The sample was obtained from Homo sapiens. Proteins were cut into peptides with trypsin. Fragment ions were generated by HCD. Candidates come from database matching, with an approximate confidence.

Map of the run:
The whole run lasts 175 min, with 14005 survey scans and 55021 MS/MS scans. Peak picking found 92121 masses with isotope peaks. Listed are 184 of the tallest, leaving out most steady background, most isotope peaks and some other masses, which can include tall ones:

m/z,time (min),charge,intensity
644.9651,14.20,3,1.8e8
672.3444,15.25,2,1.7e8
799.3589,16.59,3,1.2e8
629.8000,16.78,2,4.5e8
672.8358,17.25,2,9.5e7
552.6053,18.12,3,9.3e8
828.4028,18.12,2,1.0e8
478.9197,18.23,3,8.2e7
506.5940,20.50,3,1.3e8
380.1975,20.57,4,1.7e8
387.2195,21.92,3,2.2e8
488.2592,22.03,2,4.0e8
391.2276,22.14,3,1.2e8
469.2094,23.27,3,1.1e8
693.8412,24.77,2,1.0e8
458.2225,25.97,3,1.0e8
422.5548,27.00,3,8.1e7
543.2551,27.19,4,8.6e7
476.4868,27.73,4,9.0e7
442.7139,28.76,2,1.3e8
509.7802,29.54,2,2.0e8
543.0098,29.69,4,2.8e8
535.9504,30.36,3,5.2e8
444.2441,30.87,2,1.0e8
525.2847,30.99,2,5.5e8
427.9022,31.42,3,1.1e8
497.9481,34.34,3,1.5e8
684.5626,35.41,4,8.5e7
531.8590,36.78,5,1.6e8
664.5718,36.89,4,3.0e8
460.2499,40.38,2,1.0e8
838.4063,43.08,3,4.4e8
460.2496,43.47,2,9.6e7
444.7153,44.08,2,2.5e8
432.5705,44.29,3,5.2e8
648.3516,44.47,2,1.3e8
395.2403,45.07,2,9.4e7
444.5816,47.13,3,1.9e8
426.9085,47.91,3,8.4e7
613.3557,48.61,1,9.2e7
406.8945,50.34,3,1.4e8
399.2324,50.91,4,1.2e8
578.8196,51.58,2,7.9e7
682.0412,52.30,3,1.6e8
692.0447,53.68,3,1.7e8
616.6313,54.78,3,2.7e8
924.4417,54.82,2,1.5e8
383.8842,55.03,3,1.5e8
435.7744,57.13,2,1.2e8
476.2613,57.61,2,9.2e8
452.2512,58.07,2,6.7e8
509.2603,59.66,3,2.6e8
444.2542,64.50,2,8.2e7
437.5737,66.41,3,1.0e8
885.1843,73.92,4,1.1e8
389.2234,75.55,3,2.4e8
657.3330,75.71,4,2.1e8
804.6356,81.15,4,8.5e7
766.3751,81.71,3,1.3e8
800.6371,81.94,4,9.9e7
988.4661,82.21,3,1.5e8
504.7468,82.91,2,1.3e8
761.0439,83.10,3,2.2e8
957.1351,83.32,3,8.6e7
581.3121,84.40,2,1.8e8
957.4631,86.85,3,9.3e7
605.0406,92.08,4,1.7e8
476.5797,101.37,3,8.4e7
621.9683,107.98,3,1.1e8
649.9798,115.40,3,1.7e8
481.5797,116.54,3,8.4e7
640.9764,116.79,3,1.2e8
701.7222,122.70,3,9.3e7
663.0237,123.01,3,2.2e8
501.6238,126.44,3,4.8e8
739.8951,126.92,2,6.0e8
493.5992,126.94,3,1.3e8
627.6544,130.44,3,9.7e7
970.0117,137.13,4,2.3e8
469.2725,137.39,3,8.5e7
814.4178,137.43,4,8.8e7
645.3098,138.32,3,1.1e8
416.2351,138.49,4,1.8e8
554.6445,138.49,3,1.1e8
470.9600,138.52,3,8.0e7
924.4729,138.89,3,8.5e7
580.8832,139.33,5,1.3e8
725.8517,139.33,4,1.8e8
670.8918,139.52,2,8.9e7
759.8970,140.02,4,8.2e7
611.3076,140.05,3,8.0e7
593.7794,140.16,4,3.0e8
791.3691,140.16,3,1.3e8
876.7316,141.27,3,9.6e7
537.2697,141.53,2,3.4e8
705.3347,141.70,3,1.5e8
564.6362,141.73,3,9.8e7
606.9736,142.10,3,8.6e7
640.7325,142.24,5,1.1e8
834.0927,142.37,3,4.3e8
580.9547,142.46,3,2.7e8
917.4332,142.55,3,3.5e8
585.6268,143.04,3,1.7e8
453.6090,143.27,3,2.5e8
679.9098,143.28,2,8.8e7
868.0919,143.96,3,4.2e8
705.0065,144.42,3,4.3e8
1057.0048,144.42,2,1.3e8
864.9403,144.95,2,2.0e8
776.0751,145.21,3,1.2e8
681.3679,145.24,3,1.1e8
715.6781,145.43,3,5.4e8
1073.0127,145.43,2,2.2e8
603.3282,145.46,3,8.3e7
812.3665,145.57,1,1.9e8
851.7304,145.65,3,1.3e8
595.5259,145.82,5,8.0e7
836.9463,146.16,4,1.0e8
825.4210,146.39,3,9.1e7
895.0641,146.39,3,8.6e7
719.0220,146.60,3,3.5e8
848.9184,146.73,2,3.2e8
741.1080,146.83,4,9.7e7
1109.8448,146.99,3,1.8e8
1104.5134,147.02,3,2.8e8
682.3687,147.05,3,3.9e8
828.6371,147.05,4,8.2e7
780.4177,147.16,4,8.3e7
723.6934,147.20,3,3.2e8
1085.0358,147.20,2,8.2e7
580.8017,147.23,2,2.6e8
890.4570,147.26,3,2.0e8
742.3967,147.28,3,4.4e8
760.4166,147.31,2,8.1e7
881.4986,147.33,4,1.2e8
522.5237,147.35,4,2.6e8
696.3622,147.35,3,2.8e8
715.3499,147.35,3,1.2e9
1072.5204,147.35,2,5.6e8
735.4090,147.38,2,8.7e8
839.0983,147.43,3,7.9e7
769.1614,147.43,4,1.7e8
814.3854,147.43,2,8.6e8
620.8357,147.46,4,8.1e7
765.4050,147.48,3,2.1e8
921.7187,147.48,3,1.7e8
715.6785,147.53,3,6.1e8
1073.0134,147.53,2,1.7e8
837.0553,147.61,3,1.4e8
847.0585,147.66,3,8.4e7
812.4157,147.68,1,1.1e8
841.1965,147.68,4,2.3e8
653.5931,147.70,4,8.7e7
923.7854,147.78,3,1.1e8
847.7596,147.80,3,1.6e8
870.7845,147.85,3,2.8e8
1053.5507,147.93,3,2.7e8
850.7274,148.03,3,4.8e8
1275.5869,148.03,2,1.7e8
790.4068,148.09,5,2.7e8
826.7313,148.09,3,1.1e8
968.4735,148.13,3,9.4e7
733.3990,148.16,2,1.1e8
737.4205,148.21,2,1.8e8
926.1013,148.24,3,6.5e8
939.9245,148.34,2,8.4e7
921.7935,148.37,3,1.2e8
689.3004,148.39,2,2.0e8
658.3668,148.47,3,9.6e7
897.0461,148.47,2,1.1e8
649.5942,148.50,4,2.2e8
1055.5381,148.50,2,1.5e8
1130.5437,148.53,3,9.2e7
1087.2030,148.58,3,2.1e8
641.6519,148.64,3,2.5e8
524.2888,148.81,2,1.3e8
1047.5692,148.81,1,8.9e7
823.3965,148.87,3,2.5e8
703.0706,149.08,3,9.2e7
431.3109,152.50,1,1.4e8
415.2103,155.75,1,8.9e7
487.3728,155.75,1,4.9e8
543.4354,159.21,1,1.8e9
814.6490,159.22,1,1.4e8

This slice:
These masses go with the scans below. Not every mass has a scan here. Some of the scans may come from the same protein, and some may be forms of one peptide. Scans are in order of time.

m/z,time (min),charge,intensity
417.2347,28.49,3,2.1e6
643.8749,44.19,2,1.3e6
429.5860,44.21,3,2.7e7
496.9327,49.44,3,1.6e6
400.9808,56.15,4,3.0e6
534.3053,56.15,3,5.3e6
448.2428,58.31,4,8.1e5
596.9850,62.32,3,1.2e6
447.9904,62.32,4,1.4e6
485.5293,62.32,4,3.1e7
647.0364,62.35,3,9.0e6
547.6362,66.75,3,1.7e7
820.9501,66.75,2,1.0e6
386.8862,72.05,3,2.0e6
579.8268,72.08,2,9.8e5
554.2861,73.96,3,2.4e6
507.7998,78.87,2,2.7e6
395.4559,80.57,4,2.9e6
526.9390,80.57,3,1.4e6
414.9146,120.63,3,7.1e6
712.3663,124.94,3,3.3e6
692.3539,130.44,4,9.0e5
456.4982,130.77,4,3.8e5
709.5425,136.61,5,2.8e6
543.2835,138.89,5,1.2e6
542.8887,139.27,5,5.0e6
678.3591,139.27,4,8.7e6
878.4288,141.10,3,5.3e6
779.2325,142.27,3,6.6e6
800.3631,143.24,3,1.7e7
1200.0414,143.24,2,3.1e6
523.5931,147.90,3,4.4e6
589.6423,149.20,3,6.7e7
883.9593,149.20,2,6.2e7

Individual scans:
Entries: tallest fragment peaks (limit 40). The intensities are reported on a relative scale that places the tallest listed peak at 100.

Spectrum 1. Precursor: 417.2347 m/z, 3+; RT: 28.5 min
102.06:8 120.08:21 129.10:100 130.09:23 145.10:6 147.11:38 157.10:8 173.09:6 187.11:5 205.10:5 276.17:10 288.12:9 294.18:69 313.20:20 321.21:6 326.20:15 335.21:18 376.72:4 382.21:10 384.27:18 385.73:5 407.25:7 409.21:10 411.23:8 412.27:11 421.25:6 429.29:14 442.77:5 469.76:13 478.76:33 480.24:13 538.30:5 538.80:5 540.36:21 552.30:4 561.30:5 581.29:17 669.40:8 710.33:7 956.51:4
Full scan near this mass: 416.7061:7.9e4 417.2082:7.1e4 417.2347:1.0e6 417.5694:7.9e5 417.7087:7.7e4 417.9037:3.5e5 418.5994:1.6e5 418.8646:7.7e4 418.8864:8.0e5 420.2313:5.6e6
Ions assigned: a2 = 129.10 | y2 = 294.18 | y1 = 147.11 | b9^2 = 478.76 | y1-NH3 = 130.09 | imm(F) = 120.08 | b5 = 540.36 | b3 = 313.20 | a4 = 384.27 | b6^2 = 335.21 | y5 = 581.29 | b6-H2O^2 = 326.20 | y4 = 480.24 | b9-H2O^2 = 469.76 | b4 = 412.27 | y2-H2O = 276.17 | y3 = 409.21 | int TAD = 288.12 | b2 = 157.10 | parent-H2O^3 = 411.23 | imm(E) = 102.06 | b6 = 669.40 | y6 = 710.33 | int TA = 173.09 | int TA-CO = 145.10 | b8^2 = 421.25 | b7^2 = 385.73 | y9-H2O^2 M+1 = 538.80 | y9-H2O^2 = 538.30 | b7-H2O^2 = 376.72 | b10^2 = 552.30 | b9 = 956.51
Best candidate: GVRVKETADFK
Confidence: 99%
Alternative assignments: none close
Source protein: Filamin-A (FLNA, P21333)

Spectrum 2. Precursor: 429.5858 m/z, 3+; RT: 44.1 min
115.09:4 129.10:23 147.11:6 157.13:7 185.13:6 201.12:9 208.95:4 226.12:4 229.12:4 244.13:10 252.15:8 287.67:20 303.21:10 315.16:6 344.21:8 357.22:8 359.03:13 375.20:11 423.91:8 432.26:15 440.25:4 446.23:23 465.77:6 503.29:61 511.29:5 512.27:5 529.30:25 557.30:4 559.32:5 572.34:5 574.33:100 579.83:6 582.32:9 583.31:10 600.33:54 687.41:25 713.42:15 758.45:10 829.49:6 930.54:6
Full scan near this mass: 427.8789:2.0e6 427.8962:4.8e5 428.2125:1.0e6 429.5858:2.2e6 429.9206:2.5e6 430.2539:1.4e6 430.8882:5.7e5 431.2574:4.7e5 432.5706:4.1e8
Ions assigned: y5 = 574.33 | y4 = 503.29 | b6 = 600.33 | y6 = 687.41 | b5 = 529.30 | y1-H2O = 129.10 | y5^2 = 287.67 | b7 = 713.42 | y3 = 432.26 | b6-NH3 = 583.31 | b2 = 244.13 | y2 = 303.21 | y7 = 758.45 | int DI-CO = 201.12 | b6-H2O = 582.32 | parent-NH3^3 = 423.91 | y6^2 = 344.21 | b3 = 357.22 | y4^2 = 252.15 | int AL-CO = 157.13 | y1 = 147.11 | y11^2 = 579.83 | y8 = 829.49 | int AL = 185.13 | y9 = 930.54 | y9^2 = 465.77 | b5-NH3 = 512.27 | a6 = 572.34 | b5-H2O = 511.29 | y5-NH3 = 557.30 | int DI = 229.12 | b4-H2O = 440.25 | b2-H2O = 226.12
Best candidate: KDITAALAAERK
Confidence: 99%
Alternative assignments: none close
Source protein: Dynamin-1 (DNM1, Q05193)

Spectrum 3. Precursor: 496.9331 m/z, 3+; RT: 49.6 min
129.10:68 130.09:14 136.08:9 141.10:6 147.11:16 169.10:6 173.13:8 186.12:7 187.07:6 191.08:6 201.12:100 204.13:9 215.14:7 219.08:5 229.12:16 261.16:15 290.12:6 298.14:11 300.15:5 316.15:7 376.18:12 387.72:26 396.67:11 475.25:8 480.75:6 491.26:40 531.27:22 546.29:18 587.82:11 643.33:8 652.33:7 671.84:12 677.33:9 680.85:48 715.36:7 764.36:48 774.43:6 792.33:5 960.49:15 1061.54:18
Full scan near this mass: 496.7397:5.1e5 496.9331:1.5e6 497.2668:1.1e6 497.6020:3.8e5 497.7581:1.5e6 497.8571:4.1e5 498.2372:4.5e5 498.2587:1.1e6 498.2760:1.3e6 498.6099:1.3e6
Ions assigned: int EV-CO = 201.12 | y1-H2O = 129.10 | y13^2 = 680.85 | parent-NH3^3 = 491.26 | y7^2 = 387.72 | y10^2 = 531.27 | y10 = 1061.54 | int EV = 229.12 | y1 = 147.11 | y9 = 960.49 | y1-NH3 = 130.09 | b13^2 = 671.84 | b3-NH3 = 298.14 | y11^2 = 587.82 | y2 = 204.13 | b12^2 = 643.33 | b2 = 186.12 | y12^2 = 652.33 | int IT = 215.14 | b7 = 715.36 | y9^2 = 480.75 | y7 = 774.43 | int GE = 187.07 | b2-NH3 = 169.10 | int GEI = 300.15
Best candidate: KGEITGEVRMPSGK
Confidence: 65%
Alternative assignments: KGELTGEVRMPSGK, 30%
I/L variants: identical fragment masses.
Source protein: Filamin-A (FLNA, P21333) (or a close relative)

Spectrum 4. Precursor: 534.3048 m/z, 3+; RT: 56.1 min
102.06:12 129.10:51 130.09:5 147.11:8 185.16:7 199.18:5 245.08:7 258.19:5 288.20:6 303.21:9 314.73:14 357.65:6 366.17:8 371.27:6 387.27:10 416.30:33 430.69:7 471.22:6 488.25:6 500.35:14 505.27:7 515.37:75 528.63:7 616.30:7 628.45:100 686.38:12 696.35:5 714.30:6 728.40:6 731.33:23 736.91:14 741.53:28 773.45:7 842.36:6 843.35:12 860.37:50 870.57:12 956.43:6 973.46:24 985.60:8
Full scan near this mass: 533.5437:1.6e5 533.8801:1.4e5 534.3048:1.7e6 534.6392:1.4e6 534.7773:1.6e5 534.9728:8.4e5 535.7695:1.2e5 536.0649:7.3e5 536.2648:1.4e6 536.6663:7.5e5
Ions assigned: y5 = 628.45 | y4 = 515.37 | y1-H2O = 129.10 | b8 = 860.37 | y3 = 416.30 | y6 = 741.53 | b9 = 973.46 | b7 = 731.33 | y5^2 = 314.73 | y13^2 = 736.91 | imm(E) = 102.06 | b8-NH3 = 843.35 | y7 = 870.57 | y12^2 = 686.38 | y2 = 303.21 | y8 = 985.60 | b7^2 = 366.17 | y1 = 147.11 | b8^2 = 430.69 | parent-NH3^3 = 528.63 | int DE = 245.08 | b6 = 616.30 | b8-H2O = 842.36 | y6^2 = 371.27 | b7-NH3^2 = 357.65 | b7-NH3 = 714.30 | b5-NH3 = 471.22 | b9-NH3 = 956.43 | y4^2 = 258.19 | y1-NH3 = 130.09
Best candidate: KTSGNQDEILVIRK
Confidence: 99%
Alternative assignments: none close
Source protein: Dynamin-1 (DNM1, Q05193)

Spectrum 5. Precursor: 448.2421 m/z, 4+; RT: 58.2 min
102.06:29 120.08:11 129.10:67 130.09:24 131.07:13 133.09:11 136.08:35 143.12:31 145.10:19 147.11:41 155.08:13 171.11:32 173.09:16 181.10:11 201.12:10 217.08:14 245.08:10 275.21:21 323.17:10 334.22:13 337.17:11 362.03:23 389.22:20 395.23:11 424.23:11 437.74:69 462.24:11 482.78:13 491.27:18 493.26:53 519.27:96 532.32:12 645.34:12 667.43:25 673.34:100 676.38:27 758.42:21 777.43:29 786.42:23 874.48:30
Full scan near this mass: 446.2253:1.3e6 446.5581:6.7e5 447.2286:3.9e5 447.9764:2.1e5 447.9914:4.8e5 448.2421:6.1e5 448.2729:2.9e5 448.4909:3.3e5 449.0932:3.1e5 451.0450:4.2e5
Ions assigned: b7 = 673.34 | b5 = 519.27 | y8^2 = 437.74 | y1-H2O = 129.10 | y9-H2O^2 = 493.26 | y1 = 147.11 | imm(Y) = 136.08 | int GI = 171.11 | int GI-CO = 143.12 | y8 = 874.48 | y7 = 777.43 | imm(E) = 102.06 | y6 = 676.38 | y1-NH3 = 130.09 | b8 = 786.42 | a8 = 758.42 | y2 = 275.21 | y7^2 = 389.22 | a5 = 491.27 | int GP = 155.08 | a7 = 645.34 | b7^2 = 337.17 | y12^3 = 424.23 | b4 = 462.24
Best candidate: ARAYGPGIEPTGNMVKK at M+1
Confidence: 99%
Alternative assignments: none close
Source protein: Filamin-A (FLNA, P21333)

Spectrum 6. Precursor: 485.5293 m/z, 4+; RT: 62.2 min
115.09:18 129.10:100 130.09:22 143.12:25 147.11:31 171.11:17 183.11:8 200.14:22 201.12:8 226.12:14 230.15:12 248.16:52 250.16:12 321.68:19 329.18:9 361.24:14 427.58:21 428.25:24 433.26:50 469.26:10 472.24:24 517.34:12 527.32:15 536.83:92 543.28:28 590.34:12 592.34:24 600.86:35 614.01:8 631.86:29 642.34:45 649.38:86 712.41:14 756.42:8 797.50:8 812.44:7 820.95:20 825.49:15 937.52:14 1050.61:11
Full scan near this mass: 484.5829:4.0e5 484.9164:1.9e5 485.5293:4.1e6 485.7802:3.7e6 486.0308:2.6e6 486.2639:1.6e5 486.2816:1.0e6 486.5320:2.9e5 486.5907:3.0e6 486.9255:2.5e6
Ions assigned: y1-H2O = 129.10 | y10^2 = 536.83 | y12^2 = 649.38 | y2 = 248.16 | y12^3 = 433.26 | b6 = 642.34 | y11^2 = 600.86 | y1 = 147.11 | a2 = 143.12 | int KEVD = 472.24 | b4 = 428.25 | y11-NH3^2 = 592.34 | int AK = 200.14 | y1-NH3 = 130.09 | y15^2 = 820.95 | b6^2 = 321.68 | b2 = 171.11 | b5 = 527.32 | y3 = 361.24 | int PQ = 226.12 | y16^3 = 590.34 | y2-H2O = 230.15 | y5 = 517.34 | y5-H2O^2 = 250.16 | int AKE = 329.18 | y17^3 = 614.01 | y14^2 = 756.42 | y15-NH3^2 = 812.44
Best candidate: VAKEVDPQGQRTIGVITK
Confidence: 99%
Alternative assignments: none close
Source protein: Dynamin-1 (DNM1, Q05193)

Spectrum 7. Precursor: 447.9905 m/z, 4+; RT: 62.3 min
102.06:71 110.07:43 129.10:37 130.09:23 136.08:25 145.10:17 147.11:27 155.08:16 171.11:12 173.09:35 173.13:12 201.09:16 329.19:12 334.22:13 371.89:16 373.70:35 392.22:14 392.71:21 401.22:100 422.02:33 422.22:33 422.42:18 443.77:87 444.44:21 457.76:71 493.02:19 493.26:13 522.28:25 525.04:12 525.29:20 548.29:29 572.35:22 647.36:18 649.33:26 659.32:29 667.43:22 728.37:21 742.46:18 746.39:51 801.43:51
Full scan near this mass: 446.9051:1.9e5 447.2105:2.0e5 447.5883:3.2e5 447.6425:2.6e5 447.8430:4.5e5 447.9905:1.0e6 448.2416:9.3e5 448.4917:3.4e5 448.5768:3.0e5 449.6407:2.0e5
Ions assigned: b8^2 = 401.22 | b9^2 = 457.76 | imm(E) = 102.06 | b8 = 801.43 | y7 = 746.39 | y1-H2O = 129.10 | y7^2 = 373.70 | y5 = 548.29 | y1 = 147.11 | y6 = 649.33 | imm(Y) = 136.08 | b10^2 = 522.28 | y1-NH3 = 130.09 | b8-NH3^2 = 392.71 | y7-H2O = 728.37 | b6 = 647.36 | int GP = 155.08 | b8-H2O^2 = 392.22 | int GI = 171.11
Best candidate: KARAYGPGIEPTGNMVK
Confidence: 90%
Alternative assignments: none close
Source protein: Filamin-A (FLNA, P21333)

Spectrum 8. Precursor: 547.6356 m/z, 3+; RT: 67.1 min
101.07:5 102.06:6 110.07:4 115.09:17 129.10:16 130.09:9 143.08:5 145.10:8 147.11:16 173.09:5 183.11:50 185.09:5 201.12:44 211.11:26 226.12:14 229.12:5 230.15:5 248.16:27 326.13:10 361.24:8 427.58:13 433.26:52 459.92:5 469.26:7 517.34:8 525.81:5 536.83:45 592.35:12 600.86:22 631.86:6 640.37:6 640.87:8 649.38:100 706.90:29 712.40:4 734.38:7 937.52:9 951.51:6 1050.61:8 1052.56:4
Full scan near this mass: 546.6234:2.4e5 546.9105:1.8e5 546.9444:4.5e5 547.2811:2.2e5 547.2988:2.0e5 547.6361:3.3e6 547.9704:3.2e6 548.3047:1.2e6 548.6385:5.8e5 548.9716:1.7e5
Compared with scan 6, the neutral mass is about 298.20 Da lighter. Recurring here: scan 6's y1, y2, y3, y5, y10^2, y11^2, y12^2 and y12^3. Moved by the same mass: scan 6's b5 to 229.12 (b2 here).
Ions assigned: y12^2 = 649.38 | y12^3 = 433.26 | y10^2 = 536.83 | a2 = 201.12 | y13^2 = 706.90 | y2 = 248.16 | b2-H2O = 211.11 | y11^2 = 600.86 | y1-H2O = 129.10 | y1 = 147.11 | int PQ = 226.12 | b3-H2O = 326.13 | y1-NH3 = 130.09 | y3 = 361.24 | y12-NH3^2 = 640.87 | y5 = 517.34 | a1 = 102.06 | y12-H2O^2 = 640.37 | b2 = 229.12 | y2-H2O = 230.15 | imm(Q) = 101.07
Best candidate: EVDPQGQRTIGVITK
Confidence: 99%
Alternative assignments: none close
Source protein: Dynamin-1 (DNM1, Q05193)

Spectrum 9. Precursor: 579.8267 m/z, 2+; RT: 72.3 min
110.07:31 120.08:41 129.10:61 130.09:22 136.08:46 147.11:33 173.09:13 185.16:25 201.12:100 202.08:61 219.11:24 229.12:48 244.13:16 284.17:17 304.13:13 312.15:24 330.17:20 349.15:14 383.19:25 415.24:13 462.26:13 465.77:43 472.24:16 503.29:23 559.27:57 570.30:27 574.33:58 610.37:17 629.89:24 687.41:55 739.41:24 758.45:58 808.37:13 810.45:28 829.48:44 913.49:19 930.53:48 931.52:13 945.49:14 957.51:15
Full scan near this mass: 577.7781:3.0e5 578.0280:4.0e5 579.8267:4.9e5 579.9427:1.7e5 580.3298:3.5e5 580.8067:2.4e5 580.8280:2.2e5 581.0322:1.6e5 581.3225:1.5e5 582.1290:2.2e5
Against scan 2, this peptide measures about 128.10 Da lighter. Shared peaks include that scan's y1, y4, y5, y6, y7, y8, y9 and y9^2. Shifted by that mass: scan 2's b3 to 229.12 (b2 here), b6 to 472.24 (b5 here).
Ions assigned: a2 = 201.12 | y1-H2O = 129.10 | y7 = 758.45 | y5 = 574.33 | y6 = 687.41 | y9 = 930.53 | b2 = 229.12 | y8 = 829.48 | y9^2 = 465.77 | y1 = 147.11 | b4-H2O = 383.19 | b3-H2O = 312.15 | y4 = 503.29 | y1-NH3 = 130.09 | b3 = 330.17 | int TAA = 244.13 | b5 = 472.24 | int TA = 173.09 | y8^2 = 415.24
Best candidate: DITAALAAERK
Confidence: 99%
Alternative assignments: none close
Source protein: Dynamin-1 (DNM1, Q05193)

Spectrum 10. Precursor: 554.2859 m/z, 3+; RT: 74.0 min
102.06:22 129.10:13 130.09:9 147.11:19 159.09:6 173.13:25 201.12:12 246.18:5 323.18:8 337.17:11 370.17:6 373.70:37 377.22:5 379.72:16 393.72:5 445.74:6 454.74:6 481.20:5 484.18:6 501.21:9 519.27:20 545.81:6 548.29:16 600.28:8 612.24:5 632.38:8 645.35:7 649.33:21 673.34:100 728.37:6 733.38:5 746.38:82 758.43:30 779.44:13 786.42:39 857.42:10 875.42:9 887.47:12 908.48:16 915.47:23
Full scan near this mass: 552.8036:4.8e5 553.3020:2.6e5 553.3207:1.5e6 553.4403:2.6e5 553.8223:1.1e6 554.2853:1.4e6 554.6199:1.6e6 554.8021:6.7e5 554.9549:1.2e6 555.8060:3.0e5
Compared with scan 7, the neutral mass is about 128.10 Da lighter. The peaks in common include that scan's y1, y5, y6, y7 and y7^2. Shifted by that mass, divided by the ion's charge: that scan's b6 to 519.27 (b5 here), b8 to 673.34 (b7 here), b8^2 to 337.17 (b7^2 here), b9^2 to 393.72 (b8^2 here).
Ions assigned: b7 = 673.34 | y7 = 746.38 | b8 = 786.42 | y7^2 = 373.70 | a8 = 758.43 | b9 = 915.47 | imm(E) = 102.06 | y6 = 649.33 | b5 = 519.27 | y1 = 147.11 | y5 = 548.29 | y1-H2O = 129.10 | a9 = 887.47 | b7^2 = 337.17 | y8-H2O = 857.42 | y8 = 875.42 | int PTGNM = 501.21 | y1-NH3 = 130.09 | int PTGNMV = 600.28 | a7 = 645.35 | int PTGN = 370.17 | y7-H2O = 728.37 | y3 = 377.22 | b8^2 = 393.72 | y2 = 246.18
Best candidate: ARAYGPGIEPTGNMVK
Confidence: 99%
Alternative assignments: none close
Source protein: Filamin-A (FLNA, P21333)

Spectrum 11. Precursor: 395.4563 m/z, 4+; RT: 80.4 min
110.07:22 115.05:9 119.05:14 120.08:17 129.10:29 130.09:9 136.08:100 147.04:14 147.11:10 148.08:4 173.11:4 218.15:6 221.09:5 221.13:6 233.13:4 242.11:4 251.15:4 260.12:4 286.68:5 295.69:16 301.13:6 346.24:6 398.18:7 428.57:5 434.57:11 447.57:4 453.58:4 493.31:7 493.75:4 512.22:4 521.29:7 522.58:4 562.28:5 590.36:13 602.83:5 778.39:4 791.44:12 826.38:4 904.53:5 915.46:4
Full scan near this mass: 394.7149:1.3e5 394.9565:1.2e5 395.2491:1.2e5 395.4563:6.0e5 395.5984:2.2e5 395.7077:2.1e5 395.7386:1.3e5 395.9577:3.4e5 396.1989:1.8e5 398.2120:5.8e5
Ions assigned: imm(Y) = 136.08 | y1-H2O = 129.10 | imm(H) = 110.07 | imm(F) = 120.08 | y5^2 = 295.69 | y5 = 590.36 | y8 = 791.44 | y12^3 = 434.57 | y1 = 147.11 | y1-NH3 = 130.09 | int GG = 115.05 | int PYH = 398.18 | y4 = 493.31 | y10^2 = 521.29 | y2 = 218.15 | int YH = 301.13 | y3 = 346.24 | y9 = 904.53 | y11^2 = 602.83 | b2 = 221.09 | int GSP = 242.11 | int HI = 251.15 | y13^3 = 453.58
Best candidate: YGGPYHIGGSPFKAK
Confidence: 99%
Alternative assignments: none close
Source protein: Filamin-A (FLNA, P21333)

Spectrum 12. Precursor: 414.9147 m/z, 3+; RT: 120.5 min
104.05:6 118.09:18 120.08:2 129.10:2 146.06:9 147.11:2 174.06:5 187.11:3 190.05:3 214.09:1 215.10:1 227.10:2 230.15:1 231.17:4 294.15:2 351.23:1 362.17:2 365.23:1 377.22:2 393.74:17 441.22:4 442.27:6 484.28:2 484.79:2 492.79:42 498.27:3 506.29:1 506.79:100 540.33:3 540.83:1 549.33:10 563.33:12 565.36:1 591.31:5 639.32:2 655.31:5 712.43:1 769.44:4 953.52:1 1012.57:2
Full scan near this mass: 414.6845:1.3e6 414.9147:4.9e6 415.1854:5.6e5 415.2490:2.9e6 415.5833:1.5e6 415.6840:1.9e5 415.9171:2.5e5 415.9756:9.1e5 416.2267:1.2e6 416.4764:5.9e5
Ions assigned: no ion series assigned
Best candidate: no reliable match

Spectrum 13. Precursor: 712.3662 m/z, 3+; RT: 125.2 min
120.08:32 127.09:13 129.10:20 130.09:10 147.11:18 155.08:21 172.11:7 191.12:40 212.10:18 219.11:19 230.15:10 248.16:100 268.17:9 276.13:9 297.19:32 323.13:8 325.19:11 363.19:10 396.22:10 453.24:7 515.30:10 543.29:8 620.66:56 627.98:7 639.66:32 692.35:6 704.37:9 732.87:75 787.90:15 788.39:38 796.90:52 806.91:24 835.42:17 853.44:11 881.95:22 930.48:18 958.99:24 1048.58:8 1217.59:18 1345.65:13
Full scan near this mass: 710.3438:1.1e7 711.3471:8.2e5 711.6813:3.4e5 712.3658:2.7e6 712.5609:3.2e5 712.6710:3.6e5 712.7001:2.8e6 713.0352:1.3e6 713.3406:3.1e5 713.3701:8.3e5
Ions assigned: y2 = 248.16 | y15^2 = 732.87 | y19^3 = 620.66 | y16^2 = 796.90 | a2 = 191.12 | y16-NH3^2 = 788.39 | imm(F) = 120.08 | y20^3 = 639.66 | y20^2 = 958.99 | y18^2 = 881.95 | int GP = 155.08 | y1-H2O = 129.10 | b2 = 219.11 | y1 = 147.11 | int GPG = 212.10 | y19^2 = 930.48 | y16-H2O^2 = 787.90 | int GP-CO = 127.09 | int GPGL = 325.19 | y17^2 = 853.44 | y1-NH3 = 130.09 | y2-H2O = 230.15 | a6 = 515.30 | y3 = 363.19 | int PGLQ = 396.22 | y14^2 = 704.37 | int PGL = 268.17 | b3 = 276.13 | y9 = 1048.58 | b6 = 543.29 | int PGLQG = 453.24
Best candidate: AFGPGLQGGSAGSPARFTIDTK
Confidence: 99%
Alternative assignments: none close
Source protein: Filamin-A (FLNA, P21333)

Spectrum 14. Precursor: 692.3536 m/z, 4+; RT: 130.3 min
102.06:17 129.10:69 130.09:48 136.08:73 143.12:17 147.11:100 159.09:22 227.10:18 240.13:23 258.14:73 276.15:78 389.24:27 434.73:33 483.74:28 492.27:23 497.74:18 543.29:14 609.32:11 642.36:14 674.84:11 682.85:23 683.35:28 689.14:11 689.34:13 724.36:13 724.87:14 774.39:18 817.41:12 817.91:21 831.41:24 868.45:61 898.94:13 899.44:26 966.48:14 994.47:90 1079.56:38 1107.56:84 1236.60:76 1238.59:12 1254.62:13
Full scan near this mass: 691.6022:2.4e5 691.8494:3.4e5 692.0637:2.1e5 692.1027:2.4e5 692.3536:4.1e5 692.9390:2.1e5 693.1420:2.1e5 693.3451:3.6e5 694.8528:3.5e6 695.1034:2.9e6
Ions assigned: y1 = 147.11 | int VTG = 258.14 | imm(Y) = 136.08 | y1-H2O = 129.10 | y8 = 868.45 | y1-NH3 = 130.09 | y8^2 = 434.73 | b15^2 M+1 = 899.44 | y21^3 = 831.41 | int VTG-H2O = 240.13 | imm(W) = 159.09 | b14^2 M+1 = 817.91 | imm(E) = 102.06 | y5 = 543.29 | b13^2 M+1 = 724.87 | y6 = 642.36 | b15^2 = 898.94 | b13^2 = 724.36 | b14^2 = 817.41
Best candidate: VTANNDKNRTFSVWYVPEVTGTHK at M+3
Confidence: 90%
Alternative assignments: none close
Source protein: Filamin-A (FLNA, P21333)

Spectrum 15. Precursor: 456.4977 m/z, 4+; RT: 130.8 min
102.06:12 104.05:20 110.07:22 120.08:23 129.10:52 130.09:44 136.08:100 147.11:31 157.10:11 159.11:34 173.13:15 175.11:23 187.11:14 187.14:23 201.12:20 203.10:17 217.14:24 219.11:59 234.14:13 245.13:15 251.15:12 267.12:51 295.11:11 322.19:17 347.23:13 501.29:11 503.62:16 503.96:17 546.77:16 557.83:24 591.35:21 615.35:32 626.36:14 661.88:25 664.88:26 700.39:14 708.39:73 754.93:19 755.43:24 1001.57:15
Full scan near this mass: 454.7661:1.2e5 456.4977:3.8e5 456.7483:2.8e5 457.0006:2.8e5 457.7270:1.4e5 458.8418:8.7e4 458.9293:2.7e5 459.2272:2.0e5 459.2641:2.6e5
Ions assigned: imm(Y) = 136.08 | y12^2 = 708.39 | y1-H2O = 129.10 | a2 = 267.12 | y1-NH3 = 130.09 | int SV-CO = 159.11 | y10^2 = 615.35 | y1 = 147.11 | y11^2 = 664.88 | y9^2 = 557.83 | imm(M) = 104.05 | int LS = 201.12 | int LS-CO = 173.13 | int SV = 187.11 | imm(E) = 102.06 | b2 = 295.11
Best candidate: YMLSVDNLKLRDVEK
Confidence: 90%
Alternative assignments: none close
Source protein: Dynamin-1 (DNM1, Q05193)

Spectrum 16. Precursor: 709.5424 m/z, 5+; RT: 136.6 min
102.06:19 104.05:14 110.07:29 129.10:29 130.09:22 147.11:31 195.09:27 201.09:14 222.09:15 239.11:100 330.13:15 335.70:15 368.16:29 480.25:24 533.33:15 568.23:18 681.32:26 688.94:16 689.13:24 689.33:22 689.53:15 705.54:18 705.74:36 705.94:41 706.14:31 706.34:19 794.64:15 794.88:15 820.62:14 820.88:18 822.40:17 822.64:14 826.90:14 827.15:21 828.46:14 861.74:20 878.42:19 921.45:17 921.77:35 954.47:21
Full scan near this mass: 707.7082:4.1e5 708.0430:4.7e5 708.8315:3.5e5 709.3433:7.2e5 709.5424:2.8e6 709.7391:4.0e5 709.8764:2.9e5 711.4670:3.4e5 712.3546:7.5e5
Ions assigned: b2 = 239.11 | parent-NH3^5 M+1 = 705.94 | parent-NH3^5 = 705.74 | y1 = 147.11 | parent-NH3^5 M+2 = 706.14 | b3 = 368.16 | y1-H2O = 129.10 | imm(H) = 110.07 | b6 = 681.32 | y9^2 = 480.25 | y30^5 M+1 = 689.13 | y1-NH3 = 130.09 | y30^5 M+2 = 689.33 | y25^3 = 954.47 | b22^3 = 861.74 | parent-NH3^5 M+3 = 706.34 | imm(E) = 102.06 | y23^3 = 878.42 | b5 = 568.23 | parent-H2O^5 = 705.54 | y30^5 = 688.94 | y6^2 = 335.70 | y30^5 M+3 = 689.53 | y5 = 533.33 | int EAE = 330.13 | y8 = 828.46 | imm(M) = 104.05 | int EA = 201.09
Best candidate: THEAEIVEGENHTYC[+57.0215]IRFVPAEMGTHTVSVK at M+2
Confidence: 85%
Alternative assignments: none of these, 15%
Source protein: Filamin-A (FLNA, P21333)

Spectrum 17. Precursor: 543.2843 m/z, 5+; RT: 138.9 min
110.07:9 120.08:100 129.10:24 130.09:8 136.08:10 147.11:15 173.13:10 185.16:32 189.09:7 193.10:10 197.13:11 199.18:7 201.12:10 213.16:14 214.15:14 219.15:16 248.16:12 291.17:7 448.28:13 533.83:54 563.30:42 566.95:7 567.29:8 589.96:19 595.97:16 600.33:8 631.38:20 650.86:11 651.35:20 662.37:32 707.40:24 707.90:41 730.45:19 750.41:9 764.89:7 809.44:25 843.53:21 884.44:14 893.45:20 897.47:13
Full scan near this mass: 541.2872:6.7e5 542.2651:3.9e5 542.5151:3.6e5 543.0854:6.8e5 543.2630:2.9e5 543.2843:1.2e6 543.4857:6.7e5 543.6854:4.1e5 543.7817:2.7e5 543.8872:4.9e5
Ions assigned: imm(F) = 120.08 | y5 = 563.30 | y6 = 662.37 | y7 = 809.44 | y1-H2O = 129.10 | b17-H2O^2 = 893.45 | y1 = 147.11 | y4 = 448.28 | y2 = 248.16 | a2 = 173.13 | b2 = 201.12 | imm(H) = 110.07 | y1-NH3 = 130.09 | b14^2 = 764.89
Best candidate: VTGPRLVSN[+0.9840]HSLHETSSVFVDSLTK at M+1
Confidence: 90%
Alternative assignments: none close
Source protein: Filamin-A (FLNA, P21333)

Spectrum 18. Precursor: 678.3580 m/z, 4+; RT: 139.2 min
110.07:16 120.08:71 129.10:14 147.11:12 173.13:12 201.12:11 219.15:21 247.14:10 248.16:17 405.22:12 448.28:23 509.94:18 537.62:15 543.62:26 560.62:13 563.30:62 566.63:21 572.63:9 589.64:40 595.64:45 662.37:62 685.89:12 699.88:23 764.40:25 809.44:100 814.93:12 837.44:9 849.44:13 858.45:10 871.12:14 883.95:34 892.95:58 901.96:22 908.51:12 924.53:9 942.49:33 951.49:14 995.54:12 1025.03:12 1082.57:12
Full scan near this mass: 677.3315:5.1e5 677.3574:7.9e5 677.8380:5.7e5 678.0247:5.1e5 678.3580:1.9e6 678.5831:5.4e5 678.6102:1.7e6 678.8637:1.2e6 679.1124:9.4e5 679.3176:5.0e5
Ions assigned: y7 = 809.44 | imm(F) = 120.08 | y6 = 662.37 | y5 = 563.30 | b17-H2O^2 = 892.95 | b18-H2O^2 = 942.49 | b15^3 = 543.62 | b14^2 = 764.40 | y4 = 448.28 | b13^2 = 699.88 | b17^2 = 901.96 | int VF-CO = 219.15 | b14^3 = 509.94 | y2 = 248.16 | imm(H) = 110.07 | y1-H2O = 129.10 | b18^2 = 951.49 | y24^3 = 871.12 | b16-H2O^2 = 849.44 | y10 = 1082.57 | a2 = 173.13 | y7^2 = 405.22 | y8 = 908.51 | b15^2 = 814.93 | y1 = 147.11 | y9 = 995.54 | b19^2 = 1025.03 | b2 = 201.12 | b16^2 = 858.45 | int VF = 247.14 | b9 = 924.53 | b16^3 = 572.63 | y23^3 = 837.44
Best candidate: VTGPRLVSNHSLHETSSVFVDSLTK
Confidence: 99%
Alternative assignments: none close
Source protein: Filamin-A (FLNA, P21333)

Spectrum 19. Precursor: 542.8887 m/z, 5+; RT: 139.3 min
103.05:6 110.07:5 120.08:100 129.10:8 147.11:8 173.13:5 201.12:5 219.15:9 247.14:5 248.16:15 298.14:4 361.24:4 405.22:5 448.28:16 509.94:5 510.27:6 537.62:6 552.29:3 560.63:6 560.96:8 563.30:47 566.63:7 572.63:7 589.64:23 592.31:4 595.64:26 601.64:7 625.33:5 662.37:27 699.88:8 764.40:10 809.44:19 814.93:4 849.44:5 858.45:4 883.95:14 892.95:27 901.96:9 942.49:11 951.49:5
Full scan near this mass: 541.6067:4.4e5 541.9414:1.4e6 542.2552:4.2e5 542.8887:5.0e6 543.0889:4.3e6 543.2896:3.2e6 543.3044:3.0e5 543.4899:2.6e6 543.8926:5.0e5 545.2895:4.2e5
The same neutral mass as scan 18, in a different charge state and at about the same time. The peaks in common include that scan's b18^2, y1, y2, y4, y5, y6, y7 and y7^2.
Ions assigned: imm(F) = 120.08 | y5 = 563.30 | b17-H2O^2 = 892.95 | y6 = 662.37 | y7 = 809.44 | y4 = 448.28 | y2 = 248.16 | b18-H2O^2 = 942.49 | b14^2 = 764.40 | b17^2 = 901.96 | b13^2 = 699.88 | y1-H2O = 129.10 | y1 = 147.11 | b16^3 = 572.63 | b17^3 = 601.64 | b14^3 M+1 = 510.27 | imm(H) = 110.07 | a2 = 173.13 | y7^2 = 405.22 | b2 = 201.12 | b16-H2O^2 = 849.44 | b14^3 = 509.94 | b18^2 = 951.49 | b5-H2O^2 = 247.14 | y11^2 = 592.31 | y3 = 361.24 | b15^2 = 814.93 | b16^2 = 858.45
Best candidate: VTGPRLVSNHSLHETSSVFVDSLTK
Confidence: 99%
Alternative assignments: none close
Source protein: Filamin-A (FLNA, P21333)

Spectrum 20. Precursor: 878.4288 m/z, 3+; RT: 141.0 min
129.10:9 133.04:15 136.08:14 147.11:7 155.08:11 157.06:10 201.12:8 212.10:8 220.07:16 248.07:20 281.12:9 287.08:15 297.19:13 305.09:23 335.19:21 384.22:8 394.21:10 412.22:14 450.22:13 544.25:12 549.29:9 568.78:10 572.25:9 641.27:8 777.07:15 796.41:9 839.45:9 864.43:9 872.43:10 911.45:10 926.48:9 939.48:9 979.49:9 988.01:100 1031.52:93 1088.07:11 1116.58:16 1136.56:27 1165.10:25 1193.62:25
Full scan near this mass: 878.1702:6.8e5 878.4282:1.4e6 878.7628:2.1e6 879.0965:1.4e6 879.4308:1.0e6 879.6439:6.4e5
Ions assigned: y18^2 = 988.01 | y19^2 = 1031.52 | y10 = 1136.56 | y22^2 = 1165.10 | y23^2 = 1193.62 | b3 = 305.09 | y3 = 335.19 | b2 = 248.07 | a2 = 220.07 | y21^2 = 1116.58 | a1 = 133.04 | y22^3 = 777.07 | b3-H2O = 287.08 | y4 = 450.22 | a6 = 544.25 | int GP = 155.08 | y20^2 = 1088.07 | parent-H2O^3 = 872.43 | y8 = 911.45 | y10^2 = 568.78 | y1-H2O = 129.10 | y18-NH3^2 = 979.49 | y17^2 = 939.48 | b6 = 572.25 | y5 = 549.29 | b7-H2O = 641.27 | int GPG = 212.10 | int LS = 201.12 | y1 = 147.11
Best candidate: C[+57.0215]SGPGLSPGMVRANLPQSFQVDTSK
Confidence: 99%
Alternative assignments: none close
Source protein: Filamin-A (FLNA, P21333)

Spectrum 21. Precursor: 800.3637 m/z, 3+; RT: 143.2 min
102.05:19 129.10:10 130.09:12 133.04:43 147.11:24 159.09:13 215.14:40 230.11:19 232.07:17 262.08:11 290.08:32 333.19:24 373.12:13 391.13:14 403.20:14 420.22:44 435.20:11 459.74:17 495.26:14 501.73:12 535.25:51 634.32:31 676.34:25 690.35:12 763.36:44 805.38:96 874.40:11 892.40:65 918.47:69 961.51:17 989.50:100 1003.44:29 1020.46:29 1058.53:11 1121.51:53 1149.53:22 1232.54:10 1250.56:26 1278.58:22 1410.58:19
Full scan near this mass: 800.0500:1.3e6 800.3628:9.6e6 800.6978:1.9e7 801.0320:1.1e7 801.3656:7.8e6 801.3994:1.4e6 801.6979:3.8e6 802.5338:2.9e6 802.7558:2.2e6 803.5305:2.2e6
Ions assigned: b8 = 989.50 | b6 = 805.38 | b7 = 918.47 | y7 = 892.40 | y9 = 1121.51 | y4 = 535.25 | y6 = 763.36 | y3 = 420.22 | imm(C(cam)) = 133.04 | int C[+57.0215]E = 290.08 | y5 = 634.32 | y8-NH3 = 1003.44 | y8 = 1020.46 | y10 = 1250.56 | b5 = 676.34 | y2 = 333.19 | y1 = 147.11 | b10 = 1278.58 | b9 = 1149.53 | int TQ = 230.11 | imm(E) = 102.05 | y11 = 1410.58 | a8 = 961.51 | int AC[+57.0215] = 232.07 | b7^2 = 459.74 | int C[+57.0215]ET = 391.13 | b8^2 = 495.26 | b6^2 = 403.20 | int C[+57.0215]ET-H2O = 373.12 | imm(W) = 159.09 | y1-NH3 = 130.09 | y8-H2O^2 = 501.73 | int C[+57.0215]E-CO = 262.08 | y7-H2O = 874.40 | b3 = 435.20 | y1-H2O = 129.10 | y10-H2O = 1232.54
Best candidate: DYRQLELAC[+57.0215]ETQEEVDSWK
Confidence: 99%
Alternative assignments: none close
Source protein: Dynamin-1 (DNM1, Q05193)

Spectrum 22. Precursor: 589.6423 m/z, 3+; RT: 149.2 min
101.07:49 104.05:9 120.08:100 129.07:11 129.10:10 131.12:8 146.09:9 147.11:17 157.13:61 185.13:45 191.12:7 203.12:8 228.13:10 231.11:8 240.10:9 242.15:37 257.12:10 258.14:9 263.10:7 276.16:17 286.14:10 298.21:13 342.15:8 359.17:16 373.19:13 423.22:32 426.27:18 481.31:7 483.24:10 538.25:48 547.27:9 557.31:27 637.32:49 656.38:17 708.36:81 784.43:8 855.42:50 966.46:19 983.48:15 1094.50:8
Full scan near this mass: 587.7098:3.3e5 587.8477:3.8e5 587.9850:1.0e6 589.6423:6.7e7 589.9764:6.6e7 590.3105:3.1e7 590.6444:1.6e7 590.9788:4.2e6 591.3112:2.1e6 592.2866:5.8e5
Ions assigned: imm(F) = 120.08 | y6 = 708.36 | a2 = 157.13 | y7 = 855.42 | imm(Q) = 101.07 | y5 = 637.32 | y4 = 538.25 | b2 = 185.13 | int LQ = 242.15 | y3 = 423.22 | b5 = 557.31 | y8-NH3 = 966.46 | b4 = 426.27 | y2 = 276.16 | b6 = 656.38 | y1 = 147.11 | int QMV = 359.17 | y8 = 983.48 | b3 = 298.21 | int LQM = 373.19 | int QQ = 257.12 | y1-H2O = 129.10 | int AVD = 286.14 | int VQ = 228.13 | y8-H2O^2 = 483.24 | imm(M) = 104.05 | y9-H2O^2 = 547.27 | y2-H2O = 258.14 | int MV-CO = 203.12 | y9-NH3 = 1094.50 | int MV = 231.11 | b7 = 784.43 | int DF = 263.10
Best candidate: ALLQMVQQFAVDFEK
Confidence: 99%
Alternative assignments: none close
Source protein: Dynamin-1 (DNM1, Q05193) (or a close relative)

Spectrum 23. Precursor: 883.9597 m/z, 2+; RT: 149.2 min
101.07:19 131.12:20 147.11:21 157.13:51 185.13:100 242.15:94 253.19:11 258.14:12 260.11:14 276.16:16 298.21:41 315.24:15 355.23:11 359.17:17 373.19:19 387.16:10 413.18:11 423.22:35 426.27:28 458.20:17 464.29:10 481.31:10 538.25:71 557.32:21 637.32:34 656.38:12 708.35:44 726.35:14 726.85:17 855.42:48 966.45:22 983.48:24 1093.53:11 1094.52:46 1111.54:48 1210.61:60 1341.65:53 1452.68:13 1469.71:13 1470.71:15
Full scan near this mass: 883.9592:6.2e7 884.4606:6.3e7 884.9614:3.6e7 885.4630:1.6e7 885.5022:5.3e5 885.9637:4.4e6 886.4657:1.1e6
The same neutral mass as scan 22, at another charge and at about the same time. The peaks in common include that scan's y1, y2, y3, y4, y5, y6, y7 and y8.
Ions assigned: b2 = 185.13 | int LQ = 242.15 | y4 = 538.25 | y10 = 1210.61 | y11 = 1341.65 | a2 = 157.13 | y7 = 855.42 | y9 = 1111.54 | y9-NH3 = 1094.52 | y6 = 708.35 | b3 = 298.21 | y3 = 423.22 | y5 = 637.32 | b4 = 426.27 | y8 = 983.48 | y8-NH3 = 966.45 | y1 = 147.11 | int LQM = 373.19 | imm(Q) = 101.07 | int QMV = 359.17 | y12-H2O^2 M+1 = 726.85 | y2 = 276.16 | y12 M+1 = 1470.71 | int QM = 260.11 | y12-H2O^2 = 726.35 | y12 = 1469.71 | y12-NH3 = 1452.68 | y2-H2O = 258.14 | b6 = 656.38 | y9-H2O = 1093.53 | int LLQ = 355.23
Best candidate: ALLQMVQQFAVDFEK
Confidence: 99%
Alternative assignments: none close
Source protein: Dynamin-1 (DNM1, Q05193) (or a close relative)

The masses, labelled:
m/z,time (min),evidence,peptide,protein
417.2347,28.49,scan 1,GVRVKETADFK,FLNA
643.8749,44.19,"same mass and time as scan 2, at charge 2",KDITAALAAERK,DNM1
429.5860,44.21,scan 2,KDITAALAAERK,DNM1
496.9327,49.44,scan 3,KGEITGEVRMPSGK (I or L uncertain),FLNA (or a close relative)
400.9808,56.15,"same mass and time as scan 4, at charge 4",KTSGNQDEILVIRK,DNM1
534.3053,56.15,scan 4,KTSGNQDEILVIRK,DNM1
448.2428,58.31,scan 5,ARAYGPGIEPTGNMVKK at M+1,FLNA
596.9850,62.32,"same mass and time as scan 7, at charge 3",KARAYGPGIEPTGNMVK,FLNA
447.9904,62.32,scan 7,KARAYGPGIEPTGNMVK,FLNA
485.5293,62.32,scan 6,VAKEVDPQGQRTIGVITK,DNM1
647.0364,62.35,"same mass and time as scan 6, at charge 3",VAKEVDPQGQRTIGVITK,DNM1
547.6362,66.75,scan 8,EVDPQGQRTIGVITK,DNM1
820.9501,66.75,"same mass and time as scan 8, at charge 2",EVDPQGQRTIGVITK,DNM1
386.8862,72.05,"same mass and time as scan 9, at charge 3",DITAALAAERK,DNM1
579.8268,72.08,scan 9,DITAALAAERK,DNM1
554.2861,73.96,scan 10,ARAYGPGIEPTGNMVK,FLNA
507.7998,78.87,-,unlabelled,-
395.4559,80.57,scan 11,YGGPYHIGGSPFKAK,FLNA
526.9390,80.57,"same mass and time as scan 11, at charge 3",YGGPYHIGGSPFKAK,FLNA
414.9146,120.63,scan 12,unlabelled,-
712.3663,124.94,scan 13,AFGPGLQGGSAGSPARFTIDTK,FLNA
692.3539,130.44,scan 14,VTANNDKNRTFSVWYVPEVTGTHK at M+3,FLNA
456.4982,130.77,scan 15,YMLSVDNLKLRDVEK,DNM1
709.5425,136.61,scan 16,THEAEIVEGENHTYC[+57.0215]IRFVPAEMGTHTVSVK at M+2,FLNA
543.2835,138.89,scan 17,VTGPRLVSN[+0.9840]HSLHETSSVFVDSLTK at M+1,FLNA
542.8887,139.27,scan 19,VTGPRLVSNHSLHETSSVFVDSLTK,FLNA
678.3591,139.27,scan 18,VTGPRLVSNHSLHETSSVFVDSLTK,FLNA
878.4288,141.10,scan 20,C[+57.0215]SGPGLSPGMVRANLPQSFQVDTSK,FLNA
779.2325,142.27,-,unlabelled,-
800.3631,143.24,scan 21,DYRQLELAC[+57.0215]ETQEEVDSWK,DNM1
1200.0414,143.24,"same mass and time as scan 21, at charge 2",DYRQLELAC[+57.0215]ETQEEVDSWK,DNM1
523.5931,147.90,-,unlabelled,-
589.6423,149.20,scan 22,ALLQMVQQFAVDFEK,DNM1 (or a close relative)
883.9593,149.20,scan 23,ALLQMVQQFAVDFEK,DNM1 (or a close relative)

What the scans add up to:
- Scans 1, 3, 5, 7, 10, 11, 13, 14, 16, 17, 18, 19 and 20: 11 peptides of Filamin-A (FLNA, P21333). These scans cover residues 283-300, 332-355, 494-504, 1072-1093, 1453-1477, 1801-1814, 2185-2215 and 2501-2540 of its 2647 residues. 1 of the peptides could also come from a close relative.
- Scans 2, 4, 6, 8, 9, 15, 21, 22 and 23: 8 peptides of Dynamin-1 (DNM1, Q05193). These scans cover residues 189-206, 246-257, 328-342, 510-523, 563-577 and 599-617 of its 864 residues. 1 of the peptides could also come from a close relative.